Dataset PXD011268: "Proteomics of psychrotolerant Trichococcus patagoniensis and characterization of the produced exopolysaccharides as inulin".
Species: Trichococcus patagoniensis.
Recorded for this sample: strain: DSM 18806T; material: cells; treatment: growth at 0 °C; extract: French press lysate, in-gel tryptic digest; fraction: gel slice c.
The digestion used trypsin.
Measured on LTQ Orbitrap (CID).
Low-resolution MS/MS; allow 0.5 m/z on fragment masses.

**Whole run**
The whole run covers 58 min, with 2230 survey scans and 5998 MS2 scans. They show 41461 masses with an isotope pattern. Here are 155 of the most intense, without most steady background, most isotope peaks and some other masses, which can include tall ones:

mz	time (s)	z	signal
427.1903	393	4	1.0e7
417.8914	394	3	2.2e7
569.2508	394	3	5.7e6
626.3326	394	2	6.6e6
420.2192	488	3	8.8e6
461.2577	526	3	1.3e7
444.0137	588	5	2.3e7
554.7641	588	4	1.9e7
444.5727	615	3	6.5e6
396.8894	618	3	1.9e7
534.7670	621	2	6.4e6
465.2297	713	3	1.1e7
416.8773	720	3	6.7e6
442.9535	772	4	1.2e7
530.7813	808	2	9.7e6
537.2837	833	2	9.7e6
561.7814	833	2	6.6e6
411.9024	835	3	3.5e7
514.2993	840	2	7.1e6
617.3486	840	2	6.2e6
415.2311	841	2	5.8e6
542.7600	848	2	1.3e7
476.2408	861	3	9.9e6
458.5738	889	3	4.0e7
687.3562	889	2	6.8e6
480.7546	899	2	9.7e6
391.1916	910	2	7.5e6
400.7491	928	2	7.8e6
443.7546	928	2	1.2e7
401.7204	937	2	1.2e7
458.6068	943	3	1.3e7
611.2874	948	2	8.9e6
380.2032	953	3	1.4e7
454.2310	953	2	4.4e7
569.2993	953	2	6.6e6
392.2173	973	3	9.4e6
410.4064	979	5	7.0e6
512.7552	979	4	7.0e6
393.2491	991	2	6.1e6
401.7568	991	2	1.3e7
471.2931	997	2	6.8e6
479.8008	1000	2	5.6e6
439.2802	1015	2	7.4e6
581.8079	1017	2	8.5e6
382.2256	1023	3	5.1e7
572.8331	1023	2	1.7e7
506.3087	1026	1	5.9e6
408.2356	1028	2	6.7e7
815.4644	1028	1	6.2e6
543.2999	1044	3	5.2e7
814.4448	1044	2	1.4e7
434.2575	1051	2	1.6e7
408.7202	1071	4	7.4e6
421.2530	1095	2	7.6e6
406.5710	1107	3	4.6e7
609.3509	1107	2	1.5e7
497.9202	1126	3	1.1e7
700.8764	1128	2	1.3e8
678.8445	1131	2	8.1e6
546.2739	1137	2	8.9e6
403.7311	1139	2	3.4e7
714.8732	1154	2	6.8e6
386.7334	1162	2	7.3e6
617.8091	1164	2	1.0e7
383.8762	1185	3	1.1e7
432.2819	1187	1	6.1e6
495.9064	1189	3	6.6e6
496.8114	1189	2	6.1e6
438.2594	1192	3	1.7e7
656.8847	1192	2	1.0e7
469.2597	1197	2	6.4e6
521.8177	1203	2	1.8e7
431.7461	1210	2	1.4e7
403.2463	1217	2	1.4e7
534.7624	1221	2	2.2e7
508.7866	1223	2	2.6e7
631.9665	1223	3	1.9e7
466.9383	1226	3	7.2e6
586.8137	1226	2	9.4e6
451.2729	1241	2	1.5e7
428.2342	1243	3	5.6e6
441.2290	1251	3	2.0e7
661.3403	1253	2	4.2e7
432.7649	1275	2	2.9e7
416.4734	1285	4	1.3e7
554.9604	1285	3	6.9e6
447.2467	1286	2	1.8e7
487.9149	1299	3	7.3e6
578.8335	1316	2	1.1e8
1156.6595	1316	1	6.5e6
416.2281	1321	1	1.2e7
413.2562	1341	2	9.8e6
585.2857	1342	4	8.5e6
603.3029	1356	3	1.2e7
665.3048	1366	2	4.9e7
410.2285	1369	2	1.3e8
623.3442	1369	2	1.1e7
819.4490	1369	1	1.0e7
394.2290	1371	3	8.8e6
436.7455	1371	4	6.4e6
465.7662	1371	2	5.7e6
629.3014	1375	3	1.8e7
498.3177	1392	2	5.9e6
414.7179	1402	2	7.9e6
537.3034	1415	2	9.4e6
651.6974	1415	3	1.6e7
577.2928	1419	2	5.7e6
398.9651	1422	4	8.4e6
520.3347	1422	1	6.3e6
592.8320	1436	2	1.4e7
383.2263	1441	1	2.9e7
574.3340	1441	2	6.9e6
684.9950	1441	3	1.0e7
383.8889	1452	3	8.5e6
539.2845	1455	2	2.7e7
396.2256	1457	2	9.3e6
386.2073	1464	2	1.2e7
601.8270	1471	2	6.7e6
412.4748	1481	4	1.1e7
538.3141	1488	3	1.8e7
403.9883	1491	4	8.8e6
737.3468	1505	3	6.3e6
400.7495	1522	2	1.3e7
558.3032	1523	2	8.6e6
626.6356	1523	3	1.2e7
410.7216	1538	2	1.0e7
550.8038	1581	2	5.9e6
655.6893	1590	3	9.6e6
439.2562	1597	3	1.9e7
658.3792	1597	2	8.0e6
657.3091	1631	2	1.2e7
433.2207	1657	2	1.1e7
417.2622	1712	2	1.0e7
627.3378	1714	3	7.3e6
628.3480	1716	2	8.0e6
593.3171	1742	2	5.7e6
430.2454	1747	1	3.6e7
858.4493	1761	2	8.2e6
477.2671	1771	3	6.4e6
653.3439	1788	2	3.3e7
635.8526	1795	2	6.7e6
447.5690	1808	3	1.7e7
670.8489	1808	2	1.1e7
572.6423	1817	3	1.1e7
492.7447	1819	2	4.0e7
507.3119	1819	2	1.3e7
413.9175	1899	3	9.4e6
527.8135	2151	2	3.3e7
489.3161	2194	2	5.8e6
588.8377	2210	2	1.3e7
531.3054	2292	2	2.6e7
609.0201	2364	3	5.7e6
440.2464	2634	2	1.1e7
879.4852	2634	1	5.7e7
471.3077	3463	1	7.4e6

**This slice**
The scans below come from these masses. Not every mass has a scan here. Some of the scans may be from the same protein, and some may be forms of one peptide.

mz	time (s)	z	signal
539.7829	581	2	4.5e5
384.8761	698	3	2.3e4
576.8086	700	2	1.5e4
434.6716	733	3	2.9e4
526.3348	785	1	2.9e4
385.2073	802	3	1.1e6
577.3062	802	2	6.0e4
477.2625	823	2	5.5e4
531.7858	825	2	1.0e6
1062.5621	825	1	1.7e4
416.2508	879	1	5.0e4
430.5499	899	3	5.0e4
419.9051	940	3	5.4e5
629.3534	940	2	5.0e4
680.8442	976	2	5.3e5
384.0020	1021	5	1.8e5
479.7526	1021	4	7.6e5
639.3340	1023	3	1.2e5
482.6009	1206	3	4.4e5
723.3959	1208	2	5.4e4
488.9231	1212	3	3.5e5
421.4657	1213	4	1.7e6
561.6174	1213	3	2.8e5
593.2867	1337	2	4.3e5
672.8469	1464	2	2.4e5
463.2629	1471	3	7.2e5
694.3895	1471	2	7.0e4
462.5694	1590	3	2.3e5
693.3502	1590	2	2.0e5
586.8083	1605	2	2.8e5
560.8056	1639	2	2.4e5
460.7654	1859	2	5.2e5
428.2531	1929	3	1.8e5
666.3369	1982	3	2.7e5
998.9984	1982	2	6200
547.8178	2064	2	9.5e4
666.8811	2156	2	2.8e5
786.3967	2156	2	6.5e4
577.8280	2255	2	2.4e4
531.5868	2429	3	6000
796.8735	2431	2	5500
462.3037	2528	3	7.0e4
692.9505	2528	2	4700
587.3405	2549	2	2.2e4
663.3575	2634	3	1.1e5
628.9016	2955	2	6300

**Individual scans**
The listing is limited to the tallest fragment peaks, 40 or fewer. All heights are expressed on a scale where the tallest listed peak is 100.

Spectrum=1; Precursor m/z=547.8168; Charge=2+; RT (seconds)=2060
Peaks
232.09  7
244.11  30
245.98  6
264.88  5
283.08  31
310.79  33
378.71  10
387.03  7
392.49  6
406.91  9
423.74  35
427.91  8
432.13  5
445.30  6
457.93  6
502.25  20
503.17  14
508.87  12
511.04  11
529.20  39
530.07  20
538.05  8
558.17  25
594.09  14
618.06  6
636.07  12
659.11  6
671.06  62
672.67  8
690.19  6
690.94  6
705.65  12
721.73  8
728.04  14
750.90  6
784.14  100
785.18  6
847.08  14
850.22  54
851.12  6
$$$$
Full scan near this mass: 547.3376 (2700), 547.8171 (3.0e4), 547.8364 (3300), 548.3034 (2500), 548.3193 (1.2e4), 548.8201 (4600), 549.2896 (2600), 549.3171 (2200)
Candidates, best first:
1. YFIINPVTK: 85%
Protein: Type I restriction enzyme S subunit (C8U37_10868, A0A2T5IL04)
Peak assignments: 283.08 a2; 310.79 b2; 392.49 y7++; 423.74 b3; 558.17 y5; 671.06 y6; 784.14 y7; 785.18 y7 iso1; 847.08 b7

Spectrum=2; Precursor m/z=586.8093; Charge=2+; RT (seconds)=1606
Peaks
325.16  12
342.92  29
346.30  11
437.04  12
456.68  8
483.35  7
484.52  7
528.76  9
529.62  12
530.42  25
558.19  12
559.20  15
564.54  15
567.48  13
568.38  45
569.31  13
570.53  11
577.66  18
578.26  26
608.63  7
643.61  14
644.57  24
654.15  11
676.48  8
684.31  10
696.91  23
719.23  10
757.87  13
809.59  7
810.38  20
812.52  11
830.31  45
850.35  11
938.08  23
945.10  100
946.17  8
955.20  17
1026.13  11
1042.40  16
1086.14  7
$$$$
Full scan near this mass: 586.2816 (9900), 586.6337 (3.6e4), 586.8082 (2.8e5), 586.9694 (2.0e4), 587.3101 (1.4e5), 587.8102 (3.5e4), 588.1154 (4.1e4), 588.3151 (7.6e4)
Candidates, best first:
1. LNDWNALQAK: 99%
Protein: Formate acetyltransferase (C8U37_10680, A0A2T5IM95)
Peak assignments: 325.16 b3-H2O; 346.30 y3; 530.42 y5; 644.57 y6; 809.59 b7-H2O; 810.38 b7-NH3; 830.31 y7

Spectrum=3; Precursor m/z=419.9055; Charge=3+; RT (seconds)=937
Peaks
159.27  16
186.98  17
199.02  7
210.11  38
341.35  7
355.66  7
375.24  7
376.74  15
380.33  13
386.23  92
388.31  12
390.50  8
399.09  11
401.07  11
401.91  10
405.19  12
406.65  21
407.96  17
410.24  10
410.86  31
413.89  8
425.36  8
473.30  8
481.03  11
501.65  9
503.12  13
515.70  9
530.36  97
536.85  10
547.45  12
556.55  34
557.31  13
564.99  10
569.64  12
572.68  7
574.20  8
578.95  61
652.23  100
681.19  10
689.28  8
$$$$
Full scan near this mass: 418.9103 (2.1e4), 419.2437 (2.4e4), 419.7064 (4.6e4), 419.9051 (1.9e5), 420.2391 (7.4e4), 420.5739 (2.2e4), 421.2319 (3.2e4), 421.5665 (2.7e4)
Candidates, best first:
1. TPGTIVASRPMK: 98%
Protein: Cell shape-determining protein MreB (mreB, A0A2T5IR81)
Peak assignments: 199.02 b2; 375.24 y3; 501.65 y9++; 530.36 y10++; 547.45 b11-H2O++; 556.55 b11++; 578.95 y11++; 689.28 y6

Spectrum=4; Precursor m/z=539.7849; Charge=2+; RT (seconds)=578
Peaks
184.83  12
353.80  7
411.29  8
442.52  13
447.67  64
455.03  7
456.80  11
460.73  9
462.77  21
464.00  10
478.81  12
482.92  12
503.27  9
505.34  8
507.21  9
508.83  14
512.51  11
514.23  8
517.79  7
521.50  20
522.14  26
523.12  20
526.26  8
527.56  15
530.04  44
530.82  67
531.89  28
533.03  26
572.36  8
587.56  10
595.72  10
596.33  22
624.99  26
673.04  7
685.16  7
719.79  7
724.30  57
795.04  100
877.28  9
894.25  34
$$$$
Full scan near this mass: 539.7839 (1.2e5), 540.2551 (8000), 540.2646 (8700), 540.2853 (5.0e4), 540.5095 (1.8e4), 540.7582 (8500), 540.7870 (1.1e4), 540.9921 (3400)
Candidates, best first:
1. LAVAQSNTM[Oxidation]K: 99%
Protein: Glycerol dehydrogenase (C8U37_10421, A0A2T5INH3)
Peak assignments: 184.83 b2; 447.67 y8++; 455.03 a5; 482.92 b5 or y9++; 508.83 y4; 530.82 parent-H2O++; 724.30 y6; 795.04 y7; 894.25 y8

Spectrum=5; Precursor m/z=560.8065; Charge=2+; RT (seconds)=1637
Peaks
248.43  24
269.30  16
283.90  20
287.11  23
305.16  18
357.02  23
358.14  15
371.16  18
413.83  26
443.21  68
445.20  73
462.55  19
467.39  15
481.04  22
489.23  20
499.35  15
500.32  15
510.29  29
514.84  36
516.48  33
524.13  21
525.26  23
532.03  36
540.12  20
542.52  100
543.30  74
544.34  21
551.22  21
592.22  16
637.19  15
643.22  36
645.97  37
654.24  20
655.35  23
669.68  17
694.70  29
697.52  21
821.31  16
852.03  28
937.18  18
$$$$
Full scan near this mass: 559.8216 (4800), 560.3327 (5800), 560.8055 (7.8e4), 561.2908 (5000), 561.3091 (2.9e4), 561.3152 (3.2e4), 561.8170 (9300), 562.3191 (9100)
Candidates, best first: no peptide assigned

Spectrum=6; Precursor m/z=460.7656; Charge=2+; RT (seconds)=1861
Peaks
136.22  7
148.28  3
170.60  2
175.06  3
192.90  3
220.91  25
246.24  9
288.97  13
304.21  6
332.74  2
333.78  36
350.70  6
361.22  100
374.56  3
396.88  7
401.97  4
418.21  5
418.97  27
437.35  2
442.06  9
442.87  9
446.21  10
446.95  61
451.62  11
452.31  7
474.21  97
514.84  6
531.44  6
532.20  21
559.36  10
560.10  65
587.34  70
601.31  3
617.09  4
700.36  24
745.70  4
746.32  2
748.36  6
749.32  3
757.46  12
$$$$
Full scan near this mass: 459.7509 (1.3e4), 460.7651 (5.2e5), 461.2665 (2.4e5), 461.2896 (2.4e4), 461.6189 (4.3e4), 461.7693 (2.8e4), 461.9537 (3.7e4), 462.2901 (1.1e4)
Candidates, best first:
1. YGLLIGER: 99%
Protein: Cell shape-determining protein MreB (mreB, A0A2T5IR81)
Peak assignments: 175.06 y1; 192.90 a2; 220.91 b2; 304.21 y2; 350.70 y6++; 361.22 y3; 446.95 b4; 451.62 parent-H2O++; 474.21 y4; 532.20 a5; 560.10 b5; 587.34 y5; 700.36 y6; 746.32 b7; 757.46 y7

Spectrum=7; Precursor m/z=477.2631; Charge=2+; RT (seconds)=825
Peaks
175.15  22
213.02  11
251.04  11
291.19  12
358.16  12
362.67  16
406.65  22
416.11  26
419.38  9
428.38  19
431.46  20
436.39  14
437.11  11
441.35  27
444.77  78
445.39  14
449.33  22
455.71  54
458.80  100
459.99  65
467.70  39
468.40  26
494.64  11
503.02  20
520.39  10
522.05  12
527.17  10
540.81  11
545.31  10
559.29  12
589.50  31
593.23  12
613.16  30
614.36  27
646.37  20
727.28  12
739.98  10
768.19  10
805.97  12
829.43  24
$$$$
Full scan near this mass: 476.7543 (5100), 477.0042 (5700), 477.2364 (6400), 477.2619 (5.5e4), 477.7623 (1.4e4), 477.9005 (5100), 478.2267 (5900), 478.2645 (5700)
Candidates, best first: no peptide assigned

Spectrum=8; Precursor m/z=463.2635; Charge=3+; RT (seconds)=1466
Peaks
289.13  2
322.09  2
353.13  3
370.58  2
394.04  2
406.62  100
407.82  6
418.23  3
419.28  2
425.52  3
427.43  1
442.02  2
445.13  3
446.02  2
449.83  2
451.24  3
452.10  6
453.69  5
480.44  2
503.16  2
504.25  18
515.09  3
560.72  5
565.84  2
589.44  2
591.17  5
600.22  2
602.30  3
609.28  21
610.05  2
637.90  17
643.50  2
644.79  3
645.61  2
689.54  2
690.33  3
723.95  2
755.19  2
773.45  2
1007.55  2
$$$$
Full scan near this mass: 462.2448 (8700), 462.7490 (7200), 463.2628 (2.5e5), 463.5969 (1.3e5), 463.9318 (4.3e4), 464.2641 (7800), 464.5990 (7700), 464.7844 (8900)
Candidates, best first:
1. LGPIAYKLNENR: 99%
Protein: Permease IIC component (C8U37_12051, A0A2T5IDA7)
Peak assignments: 406.62 y10+++; 418.23 y3; 504.25 y8++; 560.72 y9++; 609.28 y10++; 637.90 y11++; 773.45 y6; 1007.55 y8

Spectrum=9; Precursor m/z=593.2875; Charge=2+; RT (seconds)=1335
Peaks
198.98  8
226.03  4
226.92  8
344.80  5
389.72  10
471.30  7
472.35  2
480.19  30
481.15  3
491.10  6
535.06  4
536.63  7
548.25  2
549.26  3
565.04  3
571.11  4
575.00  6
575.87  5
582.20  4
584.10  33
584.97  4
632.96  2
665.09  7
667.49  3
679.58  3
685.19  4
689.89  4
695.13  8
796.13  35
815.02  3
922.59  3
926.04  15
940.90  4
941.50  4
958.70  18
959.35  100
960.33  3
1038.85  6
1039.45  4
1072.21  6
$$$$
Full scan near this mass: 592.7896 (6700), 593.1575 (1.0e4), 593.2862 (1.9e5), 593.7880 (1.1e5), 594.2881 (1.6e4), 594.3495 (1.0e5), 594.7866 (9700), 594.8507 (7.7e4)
Candidates, best first:
1. ILYTC[Carbamidomethyl]C[Carbamidomethyl]DIK: 99%
Protein: 3-dehydroquinate synthase (aroB, A0A2T5IN18)
Peak assignments: 198.98 a2; 226.92 b2; 480.19 y7++; 491.10 b4; 535.06 y4; 536.63 y8++; 584.10 parent-H2O++; 695.13 y5; 796.13 y6; 926.04 b7; 959.35 y7; 960.33 y7 iso1; 1039.45 b8; 1072.21 y8

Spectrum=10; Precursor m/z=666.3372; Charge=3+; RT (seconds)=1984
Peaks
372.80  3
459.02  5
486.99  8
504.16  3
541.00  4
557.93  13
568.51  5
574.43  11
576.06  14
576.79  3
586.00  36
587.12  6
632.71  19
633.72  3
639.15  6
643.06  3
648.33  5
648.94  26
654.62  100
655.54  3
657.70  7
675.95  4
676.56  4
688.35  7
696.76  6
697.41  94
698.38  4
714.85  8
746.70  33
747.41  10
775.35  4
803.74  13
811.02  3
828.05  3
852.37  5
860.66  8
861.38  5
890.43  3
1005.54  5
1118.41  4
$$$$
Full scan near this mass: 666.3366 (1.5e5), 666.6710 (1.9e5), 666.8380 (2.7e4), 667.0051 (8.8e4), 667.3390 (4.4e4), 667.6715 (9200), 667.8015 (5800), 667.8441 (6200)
Candidates, best first:
1. EFNNVELGEYEVGKEIK: 90%
Protein: Large ribosomal subunit protein uL3 (rplC, A0A2T5IPA3)
Peak assignments: 574.43 y5; 632.71 y11++; 697.41 y12++; 746.70 y13++; 803.74 y14++

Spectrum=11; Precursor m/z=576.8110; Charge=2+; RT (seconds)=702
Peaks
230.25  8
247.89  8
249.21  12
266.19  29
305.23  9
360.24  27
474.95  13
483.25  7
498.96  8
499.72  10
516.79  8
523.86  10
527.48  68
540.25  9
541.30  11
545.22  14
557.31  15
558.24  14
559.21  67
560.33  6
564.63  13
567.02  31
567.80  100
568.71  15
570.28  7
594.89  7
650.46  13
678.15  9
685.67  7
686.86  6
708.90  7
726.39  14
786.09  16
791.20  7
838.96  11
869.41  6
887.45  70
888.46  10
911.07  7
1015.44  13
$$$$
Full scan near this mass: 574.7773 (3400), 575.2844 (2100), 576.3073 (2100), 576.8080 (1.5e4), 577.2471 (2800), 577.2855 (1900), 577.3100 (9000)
Candidates, best first:
1. HQTVIVDGQR: 99%
Protein: Alanine racemase (C8U37_11747, A0A2T5IF35)
Peak assignments: 247.89 b2-H2O; 266.19 b2; 360.24 y3; 474.95 y4; 567.80 parent-H2O++; 678.15 b6; 869.41 y8-H2O; 887.45 y8; 888.46 y8 iso1; 1015.44 y9

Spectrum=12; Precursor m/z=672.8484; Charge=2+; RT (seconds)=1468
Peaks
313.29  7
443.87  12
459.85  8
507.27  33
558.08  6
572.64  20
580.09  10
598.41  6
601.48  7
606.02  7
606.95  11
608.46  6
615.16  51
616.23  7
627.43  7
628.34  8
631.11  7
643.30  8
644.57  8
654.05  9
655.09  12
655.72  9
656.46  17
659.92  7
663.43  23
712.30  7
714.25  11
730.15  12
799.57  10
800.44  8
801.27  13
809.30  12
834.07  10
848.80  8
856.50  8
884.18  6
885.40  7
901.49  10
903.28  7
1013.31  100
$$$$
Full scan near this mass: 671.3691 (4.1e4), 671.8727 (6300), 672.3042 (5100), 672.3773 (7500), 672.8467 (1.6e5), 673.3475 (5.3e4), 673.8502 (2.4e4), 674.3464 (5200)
Candidates, best first:
1. ISMPDSVPSNVAK: 99%
Protein: Permease IIC component (C8U37_12051, A0A2T5IDA7)
Peak assignments: 507.27 y10++; 572.64 y11++; 615.16 y6; 631.11 b6; 712.30 b7-H2O; 714.25 y7; 730.15 b7; 801.27 y8; 809.30 b8-H2O; 1013.31 y10

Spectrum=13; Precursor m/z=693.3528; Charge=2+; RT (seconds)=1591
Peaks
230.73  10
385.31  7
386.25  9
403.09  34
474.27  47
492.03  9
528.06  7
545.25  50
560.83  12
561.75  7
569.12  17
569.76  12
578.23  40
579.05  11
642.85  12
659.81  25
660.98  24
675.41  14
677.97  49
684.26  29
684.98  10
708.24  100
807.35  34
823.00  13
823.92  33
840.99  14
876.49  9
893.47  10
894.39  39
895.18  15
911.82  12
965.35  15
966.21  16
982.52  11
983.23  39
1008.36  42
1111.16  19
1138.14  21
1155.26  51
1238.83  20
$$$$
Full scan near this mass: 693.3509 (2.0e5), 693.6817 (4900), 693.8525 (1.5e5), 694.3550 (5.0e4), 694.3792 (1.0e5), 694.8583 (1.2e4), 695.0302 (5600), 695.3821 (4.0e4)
Candidates, best first:
1. VMFNSVYAAQQK: 99%
Protein: Phospho-2-dehydro-3-deoxyheptonate aldolase (C8U37_11281, A0A2T5IJ43)
Peak assignments: 385.31 y3-H2O; 403.09 y3; 474.27 y4; 492.03 b4; 528.06 y5-NH3; 545.25 y5; 569.12 y10-H2O++; 578.23 y10++; 677.97 b6; 684.26 parent-H2O++; 708.24 y6; 807.35 y7; 894.39 y8; 965.35 b9-H2O; 966.21 b9-NH3; 983.23 b9; 1008.36 y9; 1111.16 b10; 1155.26 y10

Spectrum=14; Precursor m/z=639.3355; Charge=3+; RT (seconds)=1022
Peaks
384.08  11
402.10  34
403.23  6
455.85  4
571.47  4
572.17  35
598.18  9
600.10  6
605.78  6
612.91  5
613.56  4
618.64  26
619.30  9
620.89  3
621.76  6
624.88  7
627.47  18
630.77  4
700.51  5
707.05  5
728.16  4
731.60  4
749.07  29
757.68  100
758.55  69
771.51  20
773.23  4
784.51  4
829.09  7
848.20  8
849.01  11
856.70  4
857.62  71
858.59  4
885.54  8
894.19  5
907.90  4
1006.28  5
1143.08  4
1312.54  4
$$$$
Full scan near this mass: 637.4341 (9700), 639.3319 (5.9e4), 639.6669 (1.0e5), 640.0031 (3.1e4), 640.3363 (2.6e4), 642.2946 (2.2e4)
Candidates, best first:
1. TTGDGYKGLLHKQDPTGK: 99%
Protein: Phospho-2-dehydro-3-deoxyheptonate aldolase (C8U37_11281, A0A2T5IJ43)
Peak assignments: 384.08 y4-H2O; 402.10 y4; 403.23 y4 iso1; 455.85 y8++; 572.17 b11++ or y16+++; 605.78 y17+++; 627.47 b12-H2O++ or y6-H2O; 700.51 b13++; 749.07 b14-H2O++; 757.68 b14++; 771.51 y14++; 773.23 y7; 829.09 y15++; 857.62 y16++; 885.54 b17++; 907.90 y17++

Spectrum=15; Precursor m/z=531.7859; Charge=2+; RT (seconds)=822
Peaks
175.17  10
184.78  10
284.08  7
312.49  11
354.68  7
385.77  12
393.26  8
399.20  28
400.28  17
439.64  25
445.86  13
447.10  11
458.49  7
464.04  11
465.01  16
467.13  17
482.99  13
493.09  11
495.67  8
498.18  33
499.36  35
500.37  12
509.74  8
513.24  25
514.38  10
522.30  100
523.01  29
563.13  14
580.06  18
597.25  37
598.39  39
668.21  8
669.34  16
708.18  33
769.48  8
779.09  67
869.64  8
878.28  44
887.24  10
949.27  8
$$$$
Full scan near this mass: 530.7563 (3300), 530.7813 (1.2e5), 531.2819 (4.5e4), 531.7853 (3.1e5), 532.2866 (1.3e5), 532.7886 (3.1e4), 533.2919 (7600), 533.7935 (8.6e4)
Against scan 4, the neutral mass is about 16.00 Da lighter. Shifted by that mass, divided by the ion's charge: scan 4's y4 to 493.09, y6 to 708.18, y7 to 779.09, y8 to 878.28, y8++ to 439.64.
Candidates, best first:
1. LAVAQSNTMK: 99%
Protein: Glycerol dehydrogenase (C8U37_10421, A0A2T5INH3)
Peak assignments: 284.08 b3; 354.68 y6++; 439.64 y8++; 465.01 b5-H2O; 482.99 b5; 493.09 y4; 522.30 parent-H2O++; 563.13 y5-NH3; 580.06 y5; 708.18 y6; 779.09 y7; 878.28 y8; 949.27 y9

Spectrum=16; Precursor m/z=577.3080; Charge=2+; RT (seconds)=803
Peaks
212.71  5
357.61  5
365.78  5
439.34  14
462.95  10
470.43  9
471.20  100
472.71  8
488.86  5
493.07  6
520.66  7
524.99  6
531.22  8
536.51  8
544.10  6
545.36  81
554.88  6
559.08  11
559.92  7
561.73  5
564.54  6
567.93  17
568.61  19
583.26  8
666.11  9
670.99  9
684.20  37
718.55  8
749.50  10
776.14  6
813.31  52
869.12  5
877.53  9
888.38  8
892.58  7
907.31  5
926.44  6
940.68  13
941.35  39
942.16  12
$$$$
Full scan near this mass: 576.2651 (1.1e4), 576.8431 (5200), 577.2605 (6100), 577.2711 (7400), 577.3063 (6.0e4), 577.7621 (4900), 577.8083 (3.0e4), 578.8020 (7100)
Candidates, best first:
1. IVKETM[Oxidation]FNR: 99%
Protein: Phospho-2-dehydro-3-deoxyheptonate aldolase (C8U37_11281, A0A2T5IJ43)
Peak assignments: 470.43 b4; 471.20 y7++; 520.66 y8++; 568.61 parent-H2O++; 583.26 y4; 684.20 y5; 718.55 b6; 813.31 y6; 941.35 y7; 942.16 y7 iso1

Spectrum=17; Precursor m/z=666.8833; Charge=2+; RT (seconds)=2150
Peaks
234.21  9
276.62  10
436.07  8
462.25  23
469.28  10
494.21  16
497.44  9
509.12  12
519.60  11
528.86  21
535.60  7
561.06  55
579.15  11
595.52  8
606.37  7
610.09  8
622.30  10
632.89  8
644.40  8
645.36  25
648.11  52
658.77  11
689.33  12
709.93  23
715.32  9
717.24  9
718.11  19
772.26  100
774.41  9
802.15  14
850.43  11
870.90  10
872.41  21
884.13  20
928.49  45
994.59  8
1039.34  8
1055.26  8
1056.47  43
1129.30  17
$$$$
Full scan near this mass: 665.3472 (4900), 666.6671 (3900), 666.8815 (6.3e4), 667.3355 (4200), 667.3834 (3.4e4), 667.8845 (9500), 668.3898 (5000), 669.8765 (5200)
Candidates, best first:
1. YIQGVGAIDVLGK: 99%
Protein: Glycerol dehydrogenase (C8U37_10421, A0A2T5INH3)
Peak assignments: 436.07 y9++; 462.25 b4; 528.86 y11++; 561.06 b5; 644.40 y6; 689.33 b7; 715.32 y7; 772.26 y8; 802.15 b8; 928.49 y10; 1039.34 y11-NH3; 1056.47 y11; 1129.30 b11

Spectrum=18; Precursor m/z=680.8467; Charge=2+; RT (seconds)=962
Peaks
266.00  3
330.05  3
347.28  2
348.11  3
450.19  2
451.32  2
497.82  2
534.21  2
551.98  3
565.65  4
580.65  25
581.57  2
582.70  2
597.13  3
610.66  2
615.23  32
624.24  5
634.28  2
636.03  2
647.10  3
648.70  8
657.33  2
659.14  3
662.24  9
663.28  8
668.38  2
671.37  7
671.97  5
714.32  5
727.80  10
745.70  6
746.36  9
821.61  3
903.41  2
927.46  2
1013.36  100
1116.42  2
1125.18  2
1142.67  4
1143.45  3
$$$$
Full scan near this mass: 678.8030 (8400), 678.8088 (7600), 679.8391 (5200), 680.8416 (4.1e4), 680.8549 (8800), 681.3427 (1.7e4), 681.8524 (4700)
Compared with scan 12, the neutral mass is about 16.00 Da heavier. Recurring here: scan 12's y6, y7 and y10. Shifted by that mass, divided by the ion's charge: scan 12's b6 to 647.10, b7 to 746.36, y11++ to 580.65.
Candidates, best first:
1. ISM[Oxidation]PDSVPSNVAK: 99%
Protein: Permease IIC component (C8U37_12051, A0A2T5IDA7)
Peak assignments: 330.05 b3-H2O; 348.11 b3; 580.65 y11++; 615.23 y6; 624.24 y12++; 647.10 b6; 671.97 parent-H2O++; 714.32 y7; 746.36 b7; 1013.36 y10

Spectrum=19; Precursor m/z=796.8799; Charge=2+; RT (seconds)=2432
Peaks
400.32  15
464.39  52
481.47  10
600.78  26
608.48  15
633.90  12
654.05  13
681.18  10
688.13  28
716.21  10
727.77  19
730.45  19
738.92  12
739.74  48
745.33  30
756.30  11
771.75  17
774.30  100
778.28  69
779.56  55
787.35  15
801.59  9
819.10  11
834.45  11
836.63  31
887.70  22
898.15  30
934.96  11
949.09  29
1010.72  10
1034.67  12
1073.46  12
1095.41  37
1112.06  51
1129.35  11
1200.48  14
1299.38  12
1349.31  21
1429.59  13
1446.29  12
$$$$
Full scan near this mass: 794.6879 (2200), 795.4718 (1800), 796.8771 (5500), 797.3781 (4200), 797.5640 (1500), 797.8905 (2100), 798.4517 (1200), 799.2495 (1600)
Candidates, best first:
1. NENNSFLFYGLM[Oxidation]K: 99%
Protein: Type I restriction enzyme S subunit (C8U37_10868, A0A2T5IL04)
Peak assignments: 464.39 y4; 739.74 y12++; 774.30 y6; 887.70 y7; 1034.67 y8; 1129.35 b9; 1299.38 b11; 1429.59 b12-NH3

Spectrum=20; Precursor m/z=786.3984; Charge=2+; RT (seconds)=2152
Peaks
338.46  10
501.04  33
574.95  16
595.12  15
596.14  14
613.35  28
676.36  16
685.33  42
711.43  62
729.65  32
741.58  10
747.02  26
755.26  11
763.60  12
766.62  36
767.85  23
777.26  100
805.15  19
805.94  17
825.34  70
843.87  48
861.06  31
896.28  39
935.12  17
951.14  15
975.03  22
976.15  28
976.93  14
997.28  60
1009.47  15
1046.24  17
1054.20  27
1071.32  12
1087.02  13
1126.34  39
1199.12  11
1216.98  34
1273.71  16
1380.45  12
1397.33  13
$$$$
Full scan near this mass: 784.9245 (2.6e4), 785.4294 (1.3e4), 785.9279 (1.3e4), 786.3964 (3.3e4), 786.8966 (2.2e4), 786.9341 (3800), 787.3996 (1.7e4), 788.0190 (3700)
Candidates, best first:
1. IANFETANPLYYR: 99%
Protein: Probable manganese-dependent inorganic pyrophosphatase (ppaC, A0A2T5IKW1)
Peak assignments: 501.04 y3; 574.95 b5; 676.36 b6; 711.43 y5; 729.65 y12++; 747.02 b7; 777.26 parent-H2O++; 825.34 y6; 861.06 b8; 896.28 y7; 997.28 y8; 1054.20 b10-NH3; 1071.32 b10; 1126.34 y9; 1380.45 b12-NH3; 1397.33 b12

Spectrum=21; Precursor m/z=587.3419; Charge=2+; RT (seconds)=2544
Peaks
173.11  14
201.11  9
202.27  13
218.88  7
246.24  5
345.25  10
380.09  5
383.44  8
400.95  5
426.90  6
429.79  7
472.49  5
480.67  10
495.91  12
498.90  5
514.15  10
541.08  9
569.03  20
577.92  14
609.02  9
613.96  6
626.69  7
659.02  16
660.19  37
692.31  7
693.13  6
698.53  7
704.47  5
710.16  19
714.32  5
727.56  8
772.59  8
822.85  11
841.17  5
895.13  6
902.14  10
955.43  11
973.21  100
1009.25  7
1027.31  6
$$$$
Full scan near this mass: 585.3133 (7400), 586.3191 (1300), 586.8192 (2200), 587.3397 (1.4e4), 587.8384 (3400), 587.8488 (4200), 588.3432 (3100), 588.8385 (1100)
Candidates, best first:
1. SIAELLTLDAK: 98%
Protein: Probable manganese-dependent inorganic pyrophosphatase (ppaC, A0A2T5IKW1)
Peak assignments: 173.11 a2; 201.11 b2; 400.95 b4; 495.91 b5-H2O; 514.15 b5; 577.92 parent-H2O++; 609.02 b6-H2O; 660.19 y6; 710.16 b7-H2O; 841.17 b8; 902.14 y8; 955.43 y9-H2O; 973.21 y9; 1009.25 b10-H2O; 1027.31 b10

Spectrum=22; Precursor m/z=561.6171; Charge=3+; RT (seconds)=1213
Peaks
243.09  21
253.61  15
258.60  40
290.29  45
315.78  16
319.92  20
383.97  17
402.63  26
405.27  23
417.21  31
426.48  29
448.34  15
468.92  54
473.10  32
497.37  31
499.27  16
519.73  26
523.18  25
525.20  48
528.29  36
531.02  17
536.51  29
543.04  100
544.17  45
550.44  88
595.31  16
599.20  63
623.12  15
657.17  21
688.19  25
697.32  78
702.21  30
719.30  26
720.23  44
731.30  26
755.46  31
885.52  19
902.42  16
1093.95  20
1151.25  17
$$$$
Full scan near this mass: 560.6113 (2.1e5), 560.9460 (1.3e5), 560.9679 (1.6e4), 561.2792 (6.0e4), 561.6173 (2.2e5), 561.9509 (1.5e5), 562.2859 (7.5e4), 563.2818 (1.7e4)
Candidates, best first:
1. DKELHDIIEGKDDR: 99%
Protein: Phospho-2-dehydro-3-deoxyheptonate aldolase (C8U37_11281, A0A2T5IJ43)
Peak assignments: 290.29 y2; 405.27 y3; 417.21 y7++ or b7-H2O++; 426.48 b7++; 473.10 y8++; 531.02 y9++; 595.31 a5; 599.20 y10++; 697.32 b12++; 719.30 y6; 720.23 y12++

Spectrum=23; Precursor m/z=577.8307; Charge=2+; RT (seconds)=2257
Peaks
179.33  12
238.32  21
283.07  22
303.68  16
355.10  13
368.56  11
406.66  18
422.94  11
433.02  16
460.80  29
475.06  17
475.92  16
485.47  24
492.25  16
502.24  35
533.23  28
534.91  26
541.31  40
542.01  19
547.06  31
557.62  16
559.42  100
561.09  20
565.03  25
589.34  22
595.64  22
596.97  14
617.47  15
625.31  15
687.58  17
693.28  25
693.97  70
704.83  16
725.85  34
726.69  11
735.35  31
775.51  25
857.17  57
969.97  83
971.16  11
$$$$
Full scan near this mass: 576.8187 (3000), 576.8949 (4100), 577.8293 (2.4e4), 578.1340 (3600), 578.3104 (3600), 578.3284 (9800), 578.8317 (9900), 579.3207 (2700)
Candidates, best first:
1. IALYGVDYLK: 98%
Protein: Formate acetyltransferase (C8U37_10680, A0A2T5IM95)
Peak assignments: 422.94 y3; 433.02 a4; 460.80 b4; 485.47 y8++; 693.97 y6; 857.17 y7

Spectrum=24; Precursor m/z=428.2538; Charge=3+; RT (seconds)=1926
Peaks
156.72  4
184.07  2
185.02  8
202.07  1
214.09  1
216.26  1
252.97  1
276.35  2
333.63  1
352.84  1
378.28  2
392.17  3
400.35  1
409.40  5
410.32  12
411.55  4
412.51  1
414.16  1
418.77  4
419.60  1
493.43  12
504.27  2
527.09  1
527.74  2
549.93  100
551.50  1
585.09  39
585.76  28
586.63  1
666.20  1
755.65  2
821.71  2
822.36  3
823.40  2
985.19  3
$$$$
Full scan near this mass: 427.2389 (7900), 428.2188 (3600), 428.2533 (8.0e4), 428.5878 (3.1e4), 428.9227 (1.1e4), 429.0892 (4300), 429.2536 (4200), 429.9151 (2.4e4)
Relative to scan 23, the neutral mass is about 128.09 Da heavier. Moved by the same mass, divided by the ion's charge: that scan's y6 to 822.36 (y7 here), y7 to 985.19 (y8 here), y8++ to 549.93 (y9++ here).
Candidates, best first:
1. IALYGVDYLKK: 99%
Protein: Formate acetyltransferase (C8U37_10680, A0A2T5IM95)
Peak assignments: 185.02 b2; 493.43 y8++; 549.93 y9++; 585.09 y10++; 822.36 y7; 823.40 y7 iso1; 985.19 y8

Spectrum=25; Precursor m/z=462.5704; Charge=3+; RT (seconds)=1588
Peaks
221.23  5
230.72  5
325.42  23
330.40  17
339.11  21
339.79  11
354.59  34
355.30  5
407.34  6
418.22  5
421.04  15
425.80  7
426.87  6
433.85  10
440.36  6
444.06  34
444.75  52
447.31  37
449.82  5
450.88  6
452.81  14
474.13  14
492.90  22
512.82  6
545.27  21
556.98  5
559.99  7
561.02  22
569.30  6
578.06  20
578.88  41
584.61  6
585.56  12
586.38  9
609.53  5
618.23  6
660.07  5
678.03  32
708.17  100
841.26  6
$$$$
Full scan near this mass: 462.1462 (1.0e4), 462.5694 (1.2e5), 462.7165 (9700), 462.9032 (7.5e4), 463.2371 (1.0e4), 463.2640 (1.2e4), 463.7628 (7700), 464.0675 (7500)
Same neutral mass as scan 13, at another charge and at about the same time. The peaks in common include that scan's b6, y4, y5, y6 and y10++.
Candidates, best first:
1. VMFNSVYAAQQK: 99%
Protein: Phospho-2-dehydro-3-deoxyheptonate aldolase (C8U37_11281, A0A2T5IJ43)
Peak assignments: 339.79 b6++; 354.59 y6++; 421.04 b7++; 447.31 y8++ or b8-H2O++; 474.13 y4; 545.27 y5; 561.02 b5-H2O; 569.30 y10-H2O++; 578.06 y10++; 660.07 b6-H2O; 678.03 b6; 708.17 y6; 841.26 b7

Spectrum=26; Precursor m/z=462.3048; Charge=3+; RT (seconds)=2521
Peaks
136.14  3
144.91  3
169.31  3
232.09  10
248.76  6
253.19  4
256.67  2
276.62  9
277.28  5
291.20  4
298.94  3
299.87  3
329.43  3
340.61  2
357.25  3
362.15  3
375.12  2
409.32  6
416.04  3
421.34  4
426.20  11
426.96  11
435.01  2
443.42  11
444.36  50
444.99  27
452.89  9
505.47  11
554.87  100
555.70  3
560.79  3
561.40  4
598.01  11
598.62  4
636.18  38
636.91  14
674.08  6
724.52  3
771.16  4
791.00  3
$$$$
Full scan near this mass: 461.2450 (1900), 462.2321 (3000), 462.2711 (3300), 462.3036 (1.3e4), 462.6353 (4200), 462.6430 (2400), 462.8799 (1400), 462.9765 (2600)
Candidates, best first:
1. IYVNALLPLIKK: 99%
Protein: Phosphoribosylformylglycinamidine cyclo-ligase (purM, A0A2T5IIF6)
Peak assignments: 136.14 immonium Y; 277.28 b2; 505.47 y9++; 554.87 y10++; 561.40 b5; 598.62 y5; 636.18 y11++

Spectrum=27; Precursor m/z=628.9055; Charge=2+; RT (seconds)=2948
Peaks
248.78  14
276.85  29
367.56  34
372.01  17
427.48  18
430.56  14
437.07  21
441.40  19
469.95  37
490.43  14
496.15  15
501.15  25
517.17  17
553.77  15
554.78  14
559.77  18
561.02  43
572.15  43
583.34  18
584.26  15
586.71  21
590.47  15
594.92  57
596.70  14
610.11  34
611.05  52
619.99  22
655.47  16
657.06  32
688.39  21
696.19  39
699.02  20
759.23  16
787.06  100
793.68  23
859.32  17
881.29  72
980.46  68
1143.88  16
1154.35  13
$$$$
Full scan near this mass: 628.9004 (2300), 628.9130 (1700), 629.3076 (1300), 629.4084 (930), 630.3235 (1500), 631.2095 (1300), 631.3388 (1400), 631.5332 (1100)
Compared with scan 26, this peptide measures about 128.10 Da lighter. The peaks in common include scan 26's b2 and b5. Shifted by that mass, divided by the ion's charge: scan 26's y9++ to 441.40 (y8++ here), y11++ to 572.15 (y10++ here).
Candidates, best first:
1. IYVNALLPLIK: 99%
Protein: Phosphoribosylformylglycinamidine cyclo-ligase (purM, A0A2T5IIF6)
Peak assignments: 248.78 a2; 276.85 b2; 441.40 y8++; 469.95 y4; 561.02 b5; 572.15 y10++; 583.34 y5; 657.06 b6-NH3; 696.19 y6; 759.23 a7; 787.06 b7; 881.29 y8; 980.46 y9

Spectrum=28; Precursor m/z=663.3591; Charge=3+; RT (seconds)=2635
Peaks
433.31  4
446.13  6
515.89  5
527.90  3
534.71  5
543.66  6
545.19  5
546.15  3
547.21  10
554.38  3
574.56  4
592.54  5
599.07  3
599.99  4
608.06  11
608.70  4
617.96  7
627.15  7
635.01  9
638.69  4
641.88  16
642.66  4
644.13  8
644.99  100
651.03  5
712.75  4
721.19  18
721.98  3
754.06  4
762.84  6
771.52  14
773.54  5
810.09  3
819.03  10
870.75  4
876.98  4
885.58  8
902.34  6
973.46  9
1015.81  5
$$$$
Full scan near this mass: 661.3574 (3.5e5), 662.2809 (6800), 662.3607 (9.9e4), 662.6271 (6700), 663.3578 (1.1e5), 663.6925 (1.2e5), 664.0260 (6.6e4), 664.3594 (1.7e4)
Candidates, best first:
1. AGTNLDDKSIAELLTLDAK: 90%
Protein: Probable manganese-dependent inorganic pyrophosphatase (ppaC, A0A2T5IKW1)
Peak assignments: 446.13 y4; 547.21 y5; 608.06 b12++; 721.19 b14++; 773.54 y7; 973.46 y9

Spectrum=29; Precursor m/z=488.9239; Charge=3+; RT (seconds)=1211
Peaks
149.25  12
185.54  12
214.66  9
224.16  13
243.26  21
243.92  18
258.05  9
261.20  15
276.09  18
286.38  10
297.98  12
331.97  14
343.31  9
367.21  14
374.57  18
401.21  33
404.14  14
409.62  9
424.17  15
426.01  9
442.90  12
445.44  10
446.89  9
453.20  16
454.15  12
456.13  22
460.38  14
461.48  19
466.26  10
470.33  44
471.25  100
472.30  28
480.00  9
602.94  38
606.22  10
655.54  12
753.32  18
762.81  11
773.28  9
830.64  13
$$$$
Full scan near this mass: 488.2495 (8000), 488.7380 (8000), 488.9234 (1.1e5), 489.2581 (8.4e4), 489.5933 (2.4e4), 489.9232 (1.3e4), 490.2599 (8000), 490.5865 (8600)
Candidates, best first: not identified

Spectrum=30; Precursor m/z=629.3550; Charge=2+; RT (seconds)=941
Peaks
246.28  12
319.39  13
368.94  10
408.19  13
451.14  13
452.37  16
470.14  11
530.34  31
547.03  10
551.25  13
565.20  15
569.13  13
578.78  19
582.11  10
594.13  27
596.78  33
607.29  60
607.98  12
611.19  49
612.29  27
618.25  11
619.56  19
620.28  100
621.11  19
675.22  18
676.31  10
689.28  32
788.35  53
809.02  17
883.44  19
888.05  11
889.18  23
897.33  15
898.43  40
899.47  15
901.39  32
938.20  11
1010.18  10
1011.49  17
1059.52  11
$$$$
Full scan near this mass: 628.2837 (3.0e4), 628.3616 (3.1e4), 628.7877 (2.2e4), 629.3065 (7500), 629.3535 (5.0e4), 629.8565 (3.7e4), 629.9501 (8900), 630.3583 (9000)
Same neutral mass as scan 3, at another charge and at about the same time. Shared peaks include scan 3's y6, y10++ and y11++.
Candidates, best first:
1. TPGTIVASRPMK: 99%
Protein: Cell shape-determining protein MreB (mreB, A0A2T5IR81)
Peak assignments: 451.14 y8++; 470.14 b5; 530.34 y10++; 551.25 b6-H2O; 569.13 b6; 578.78 y11++; 618.25 y5; 620.28 parent-H2O++; 689.28 y6; 788.35 y7; 883.44 b9; 901.39 y8; 1059.52 y10

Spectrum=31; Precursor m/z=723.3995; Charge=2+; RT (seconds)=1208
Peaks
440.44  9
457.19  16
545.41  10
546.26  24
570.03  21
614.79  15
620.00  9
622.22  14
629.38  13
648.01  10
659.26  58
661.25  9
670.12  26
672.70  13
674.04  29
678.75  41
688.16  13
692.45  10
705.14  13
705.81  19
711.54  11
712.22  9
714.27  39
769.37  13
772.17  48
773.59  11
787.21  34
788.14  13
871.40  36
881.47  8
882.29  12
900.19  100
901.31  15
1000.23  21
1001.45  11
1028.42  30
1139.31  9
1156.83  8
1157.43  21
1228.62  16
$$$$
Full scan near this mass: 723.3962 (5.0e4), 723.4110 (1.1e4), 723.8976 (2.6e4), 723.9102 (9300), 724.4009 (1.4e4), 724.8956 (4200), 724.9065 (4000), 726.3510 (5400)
Candidates, best first:
1. TSEKEVILKEAQA: 99%
Protein: Phosphoribosylformylglycinamidine cyclo-ligase (purM, A0A2T5IIF6)
Peak assignments: 546.26 y5; 614.79 b11++; 629.38 y11++; 659.26 y6; 672.70 y12++; 674.04 b6; 678.75 b12++; 714.27 parent-H2O++; 772.17 y7; 787.21 b7; 788.14 b7 iso1; 871.40 y8; 882.29 b8-H2O; 900.19 b8; 901.31 b8 iso1; 1000.23 y9; 1028.42 b9; 1139.31 b10-H2O; 1157.43 b10; 1228.62 b11

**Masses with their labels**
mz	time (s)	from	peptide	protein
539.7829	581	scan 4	LAVAQSNTM[Oxidation]K	Glycerol dehydrogenase (A0A2T5INH3)
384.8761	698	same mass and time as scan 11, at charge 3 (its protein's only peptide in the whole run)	HQTVIVDGQR	Alanine racemase (A0A2T5IF35) (rests on one peptide)
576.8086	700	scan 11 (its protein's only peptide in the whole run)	HQTVIVDGQR	Alanine racemase (A0A2T5IF35) (rests on one peptide)
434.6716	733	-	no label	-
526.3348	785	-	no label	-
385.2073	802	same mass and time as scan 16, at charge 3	IVKETM[Oxidation]FNR	Phospho-2-dehydro-3-deoxyheptonate aldolase (A0A2T5IJ43)
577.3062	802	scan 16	IVKETM[Oxidation]FNR	Phospho-2-dehydro-3-deoxyheptonate aldolase (A0A2T5IJ43)
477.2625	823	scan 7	no label	-
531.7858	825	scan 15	LAVAQSNTMK	Glycerol dehydrogenase (A0A2T5INH3)
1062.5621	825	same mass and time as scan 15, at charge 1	LAVAQSNTMK	Glycerol dehydrogenase (A0A2T5INH3)
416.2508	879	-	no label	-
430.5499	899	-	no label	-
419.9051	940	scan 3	TPGTIVASRPMK	mreB
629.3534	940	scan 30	TPGTIVASRPMK	mreB
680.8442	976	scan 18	ISM[Oxidation]PDSVPSNVAK	Permease IIC component (A0A2T5IDA7)
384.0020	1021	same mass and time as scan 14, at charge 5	TTGDGYKGLLHKQDPTGK	Phospho-2-dehydro-3-deoxyheptonate aldolase (A0A2T5IJ43)
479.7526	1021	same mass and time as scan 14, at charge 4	TTGDGYKGLLHKQDPTGK	Phospho-2-dehydro-3-deoxyheptonate aldolase (A0A2T5IJ43)
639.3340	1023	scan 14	TTGDGYKGLLHKQDPTGK	Phospho-2-dehydro-3-deoxyheptonate aldolase (A0A2T5IJ43)
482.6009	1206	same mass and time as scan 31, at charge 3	TSEKEVILKEAQA	purM
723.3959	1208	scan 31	TSEKEVILKEAQA	purM
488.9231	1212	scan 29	no label	-
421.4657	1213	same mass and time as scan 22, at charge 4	DKELHDIIEGKDDR	Phospho-2-dehydro-3-deoxyheptonate aldolase (A0A2T5IJ43)
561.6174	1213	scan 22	DKELHDIIEGKDDR	Phospho-2-dehydro-3-deoxyheptonate aldolase (A0A2T5IJ43)
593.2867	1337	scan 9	ILYTC[Carbamidomethyl]C[Carbamidomethyl]DIK	aroB
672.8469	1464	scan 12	ISMPDSVPSNVAK	Permease IIC component (A0A2T5IDA7)
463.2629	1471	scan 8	LGPIAYKLNENR	Permease IIC component (A0A2T5IDA7)
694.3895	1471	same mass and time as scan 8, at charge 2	LGPIAYKLNENR	Permease IIC component (A0A2T5IDA7)
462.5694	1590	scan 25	VMFNSVYAAQQK	Phospho-2-dehydro-3-deoxyheptonate aldolase (A0A2T5IJ43)
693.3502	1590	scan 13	VMFNSVYAAQQK	Phospho-2-dehydro-3-deoxyheptonate aldolase (A0A2T5IJ43)
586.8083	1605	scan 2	LNDWNALQAK	Formate acetyltransferase (A0A2T5IM95)
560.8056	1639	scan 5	no label	-
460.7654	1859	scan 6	YGLLIGER	mreB
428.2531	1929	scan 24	IALYGVDYLKK	Formate acetyltransferase (A0A2T5IM95)
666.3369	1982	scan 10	EFNNVELGEYEVGKEIK	rplC
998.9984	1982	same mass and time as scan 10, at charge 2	EFNNVELGEYEVGKEIK	rplC
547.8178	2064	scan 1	YFIINPVTK	Type I restriction enzyme S subunit (A0A2T5IL04)
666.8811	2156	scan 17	YIQGVGAIDVLGK	Glycerol dehydrogenase (A0A2T5INH3)
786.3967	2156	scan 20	IANFETANPLYYR	ppaC
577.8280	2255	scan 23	IALYGVDYLK	Formate acetyltransferase (A0A2T5IM95)
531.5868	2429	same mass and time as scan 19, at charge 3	NENNSFLFYGLM[Oxidation]K	Type I restriction enzyme S subunit (A0A2T5IL04)
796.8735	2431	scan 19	NENNSFLFYGLM[Oxidation]K	Type I restriction enzyme S subunit (A0A2T5IL04)
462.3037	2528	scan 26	IYVNALLPLIKK	purM
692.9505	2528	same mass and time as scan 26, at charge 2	IYVNALLPLIKK	purM
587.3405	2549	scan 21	SIAELLTLDAK	ppaC
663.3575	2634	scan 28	AGTNLDDKSIAELLTLDAK	ppaC
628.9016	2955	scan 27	IYVNALLPLIK	purM

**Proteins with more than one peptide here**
- Scans 1 and 19: 2 peptides of Type I restriction enzyme S subunit (C8U37_10868, A0A2T5IL04). These scans cover residues 118-126 and 320-332 of its 414 residues.
- Scans 2, 23 and 24: 3 peptides of Formate acetyltransferase (C8U37_10680, A0A2T5IM95). These scans cover residues 178-188 and 191-200 of its 756 residues.
- Scans 3, 6 and 30: 2 peptides of Cell shape-determining protein MreB (mreB, A0A2T5IR81). These scans cover residues 60-71 and 198-205 of its 340 residues.
- Scans 4, 15 and 17: 2 peptides of Glycerol dehydrogenase (C8U37_10421, A0A2T5INH3). These scans cover residues 12-24 and 328-337 of its 362 residues.
- Scans 8, 12 and 18: 2 peptides of Permease IIC component (C8U37_12051, A0A2T5IDA7). These scans cover residues 12-23 and 164-176 of its 436 residues.
- Scans 13, 14, 16, 22 and 25: 4 peptides of Phospho-2-dehydro-3-deoxyheptonate aldolase (C8U37_11281, A0A2T5IJ43). These scans cover residues 33-46, 93-110, 190-201 and 278-286 of its 342 residues.
- Scans 20, 21 and 28: 3 peptides of Probable manganese-dependent inorganic pyrophosphatase (ppaC, A0A2T5IKW1). These scans cover residues 100-112 and 187-205 of its 309 residues.
- Scans 26, 27 and 31: 3 peptides of Phosphoribosylformylglycinamidine cyclo-ligase (purM, A0A2T5IIF6). These scans cover residues 228-239 and 337-349 of its 349 residues.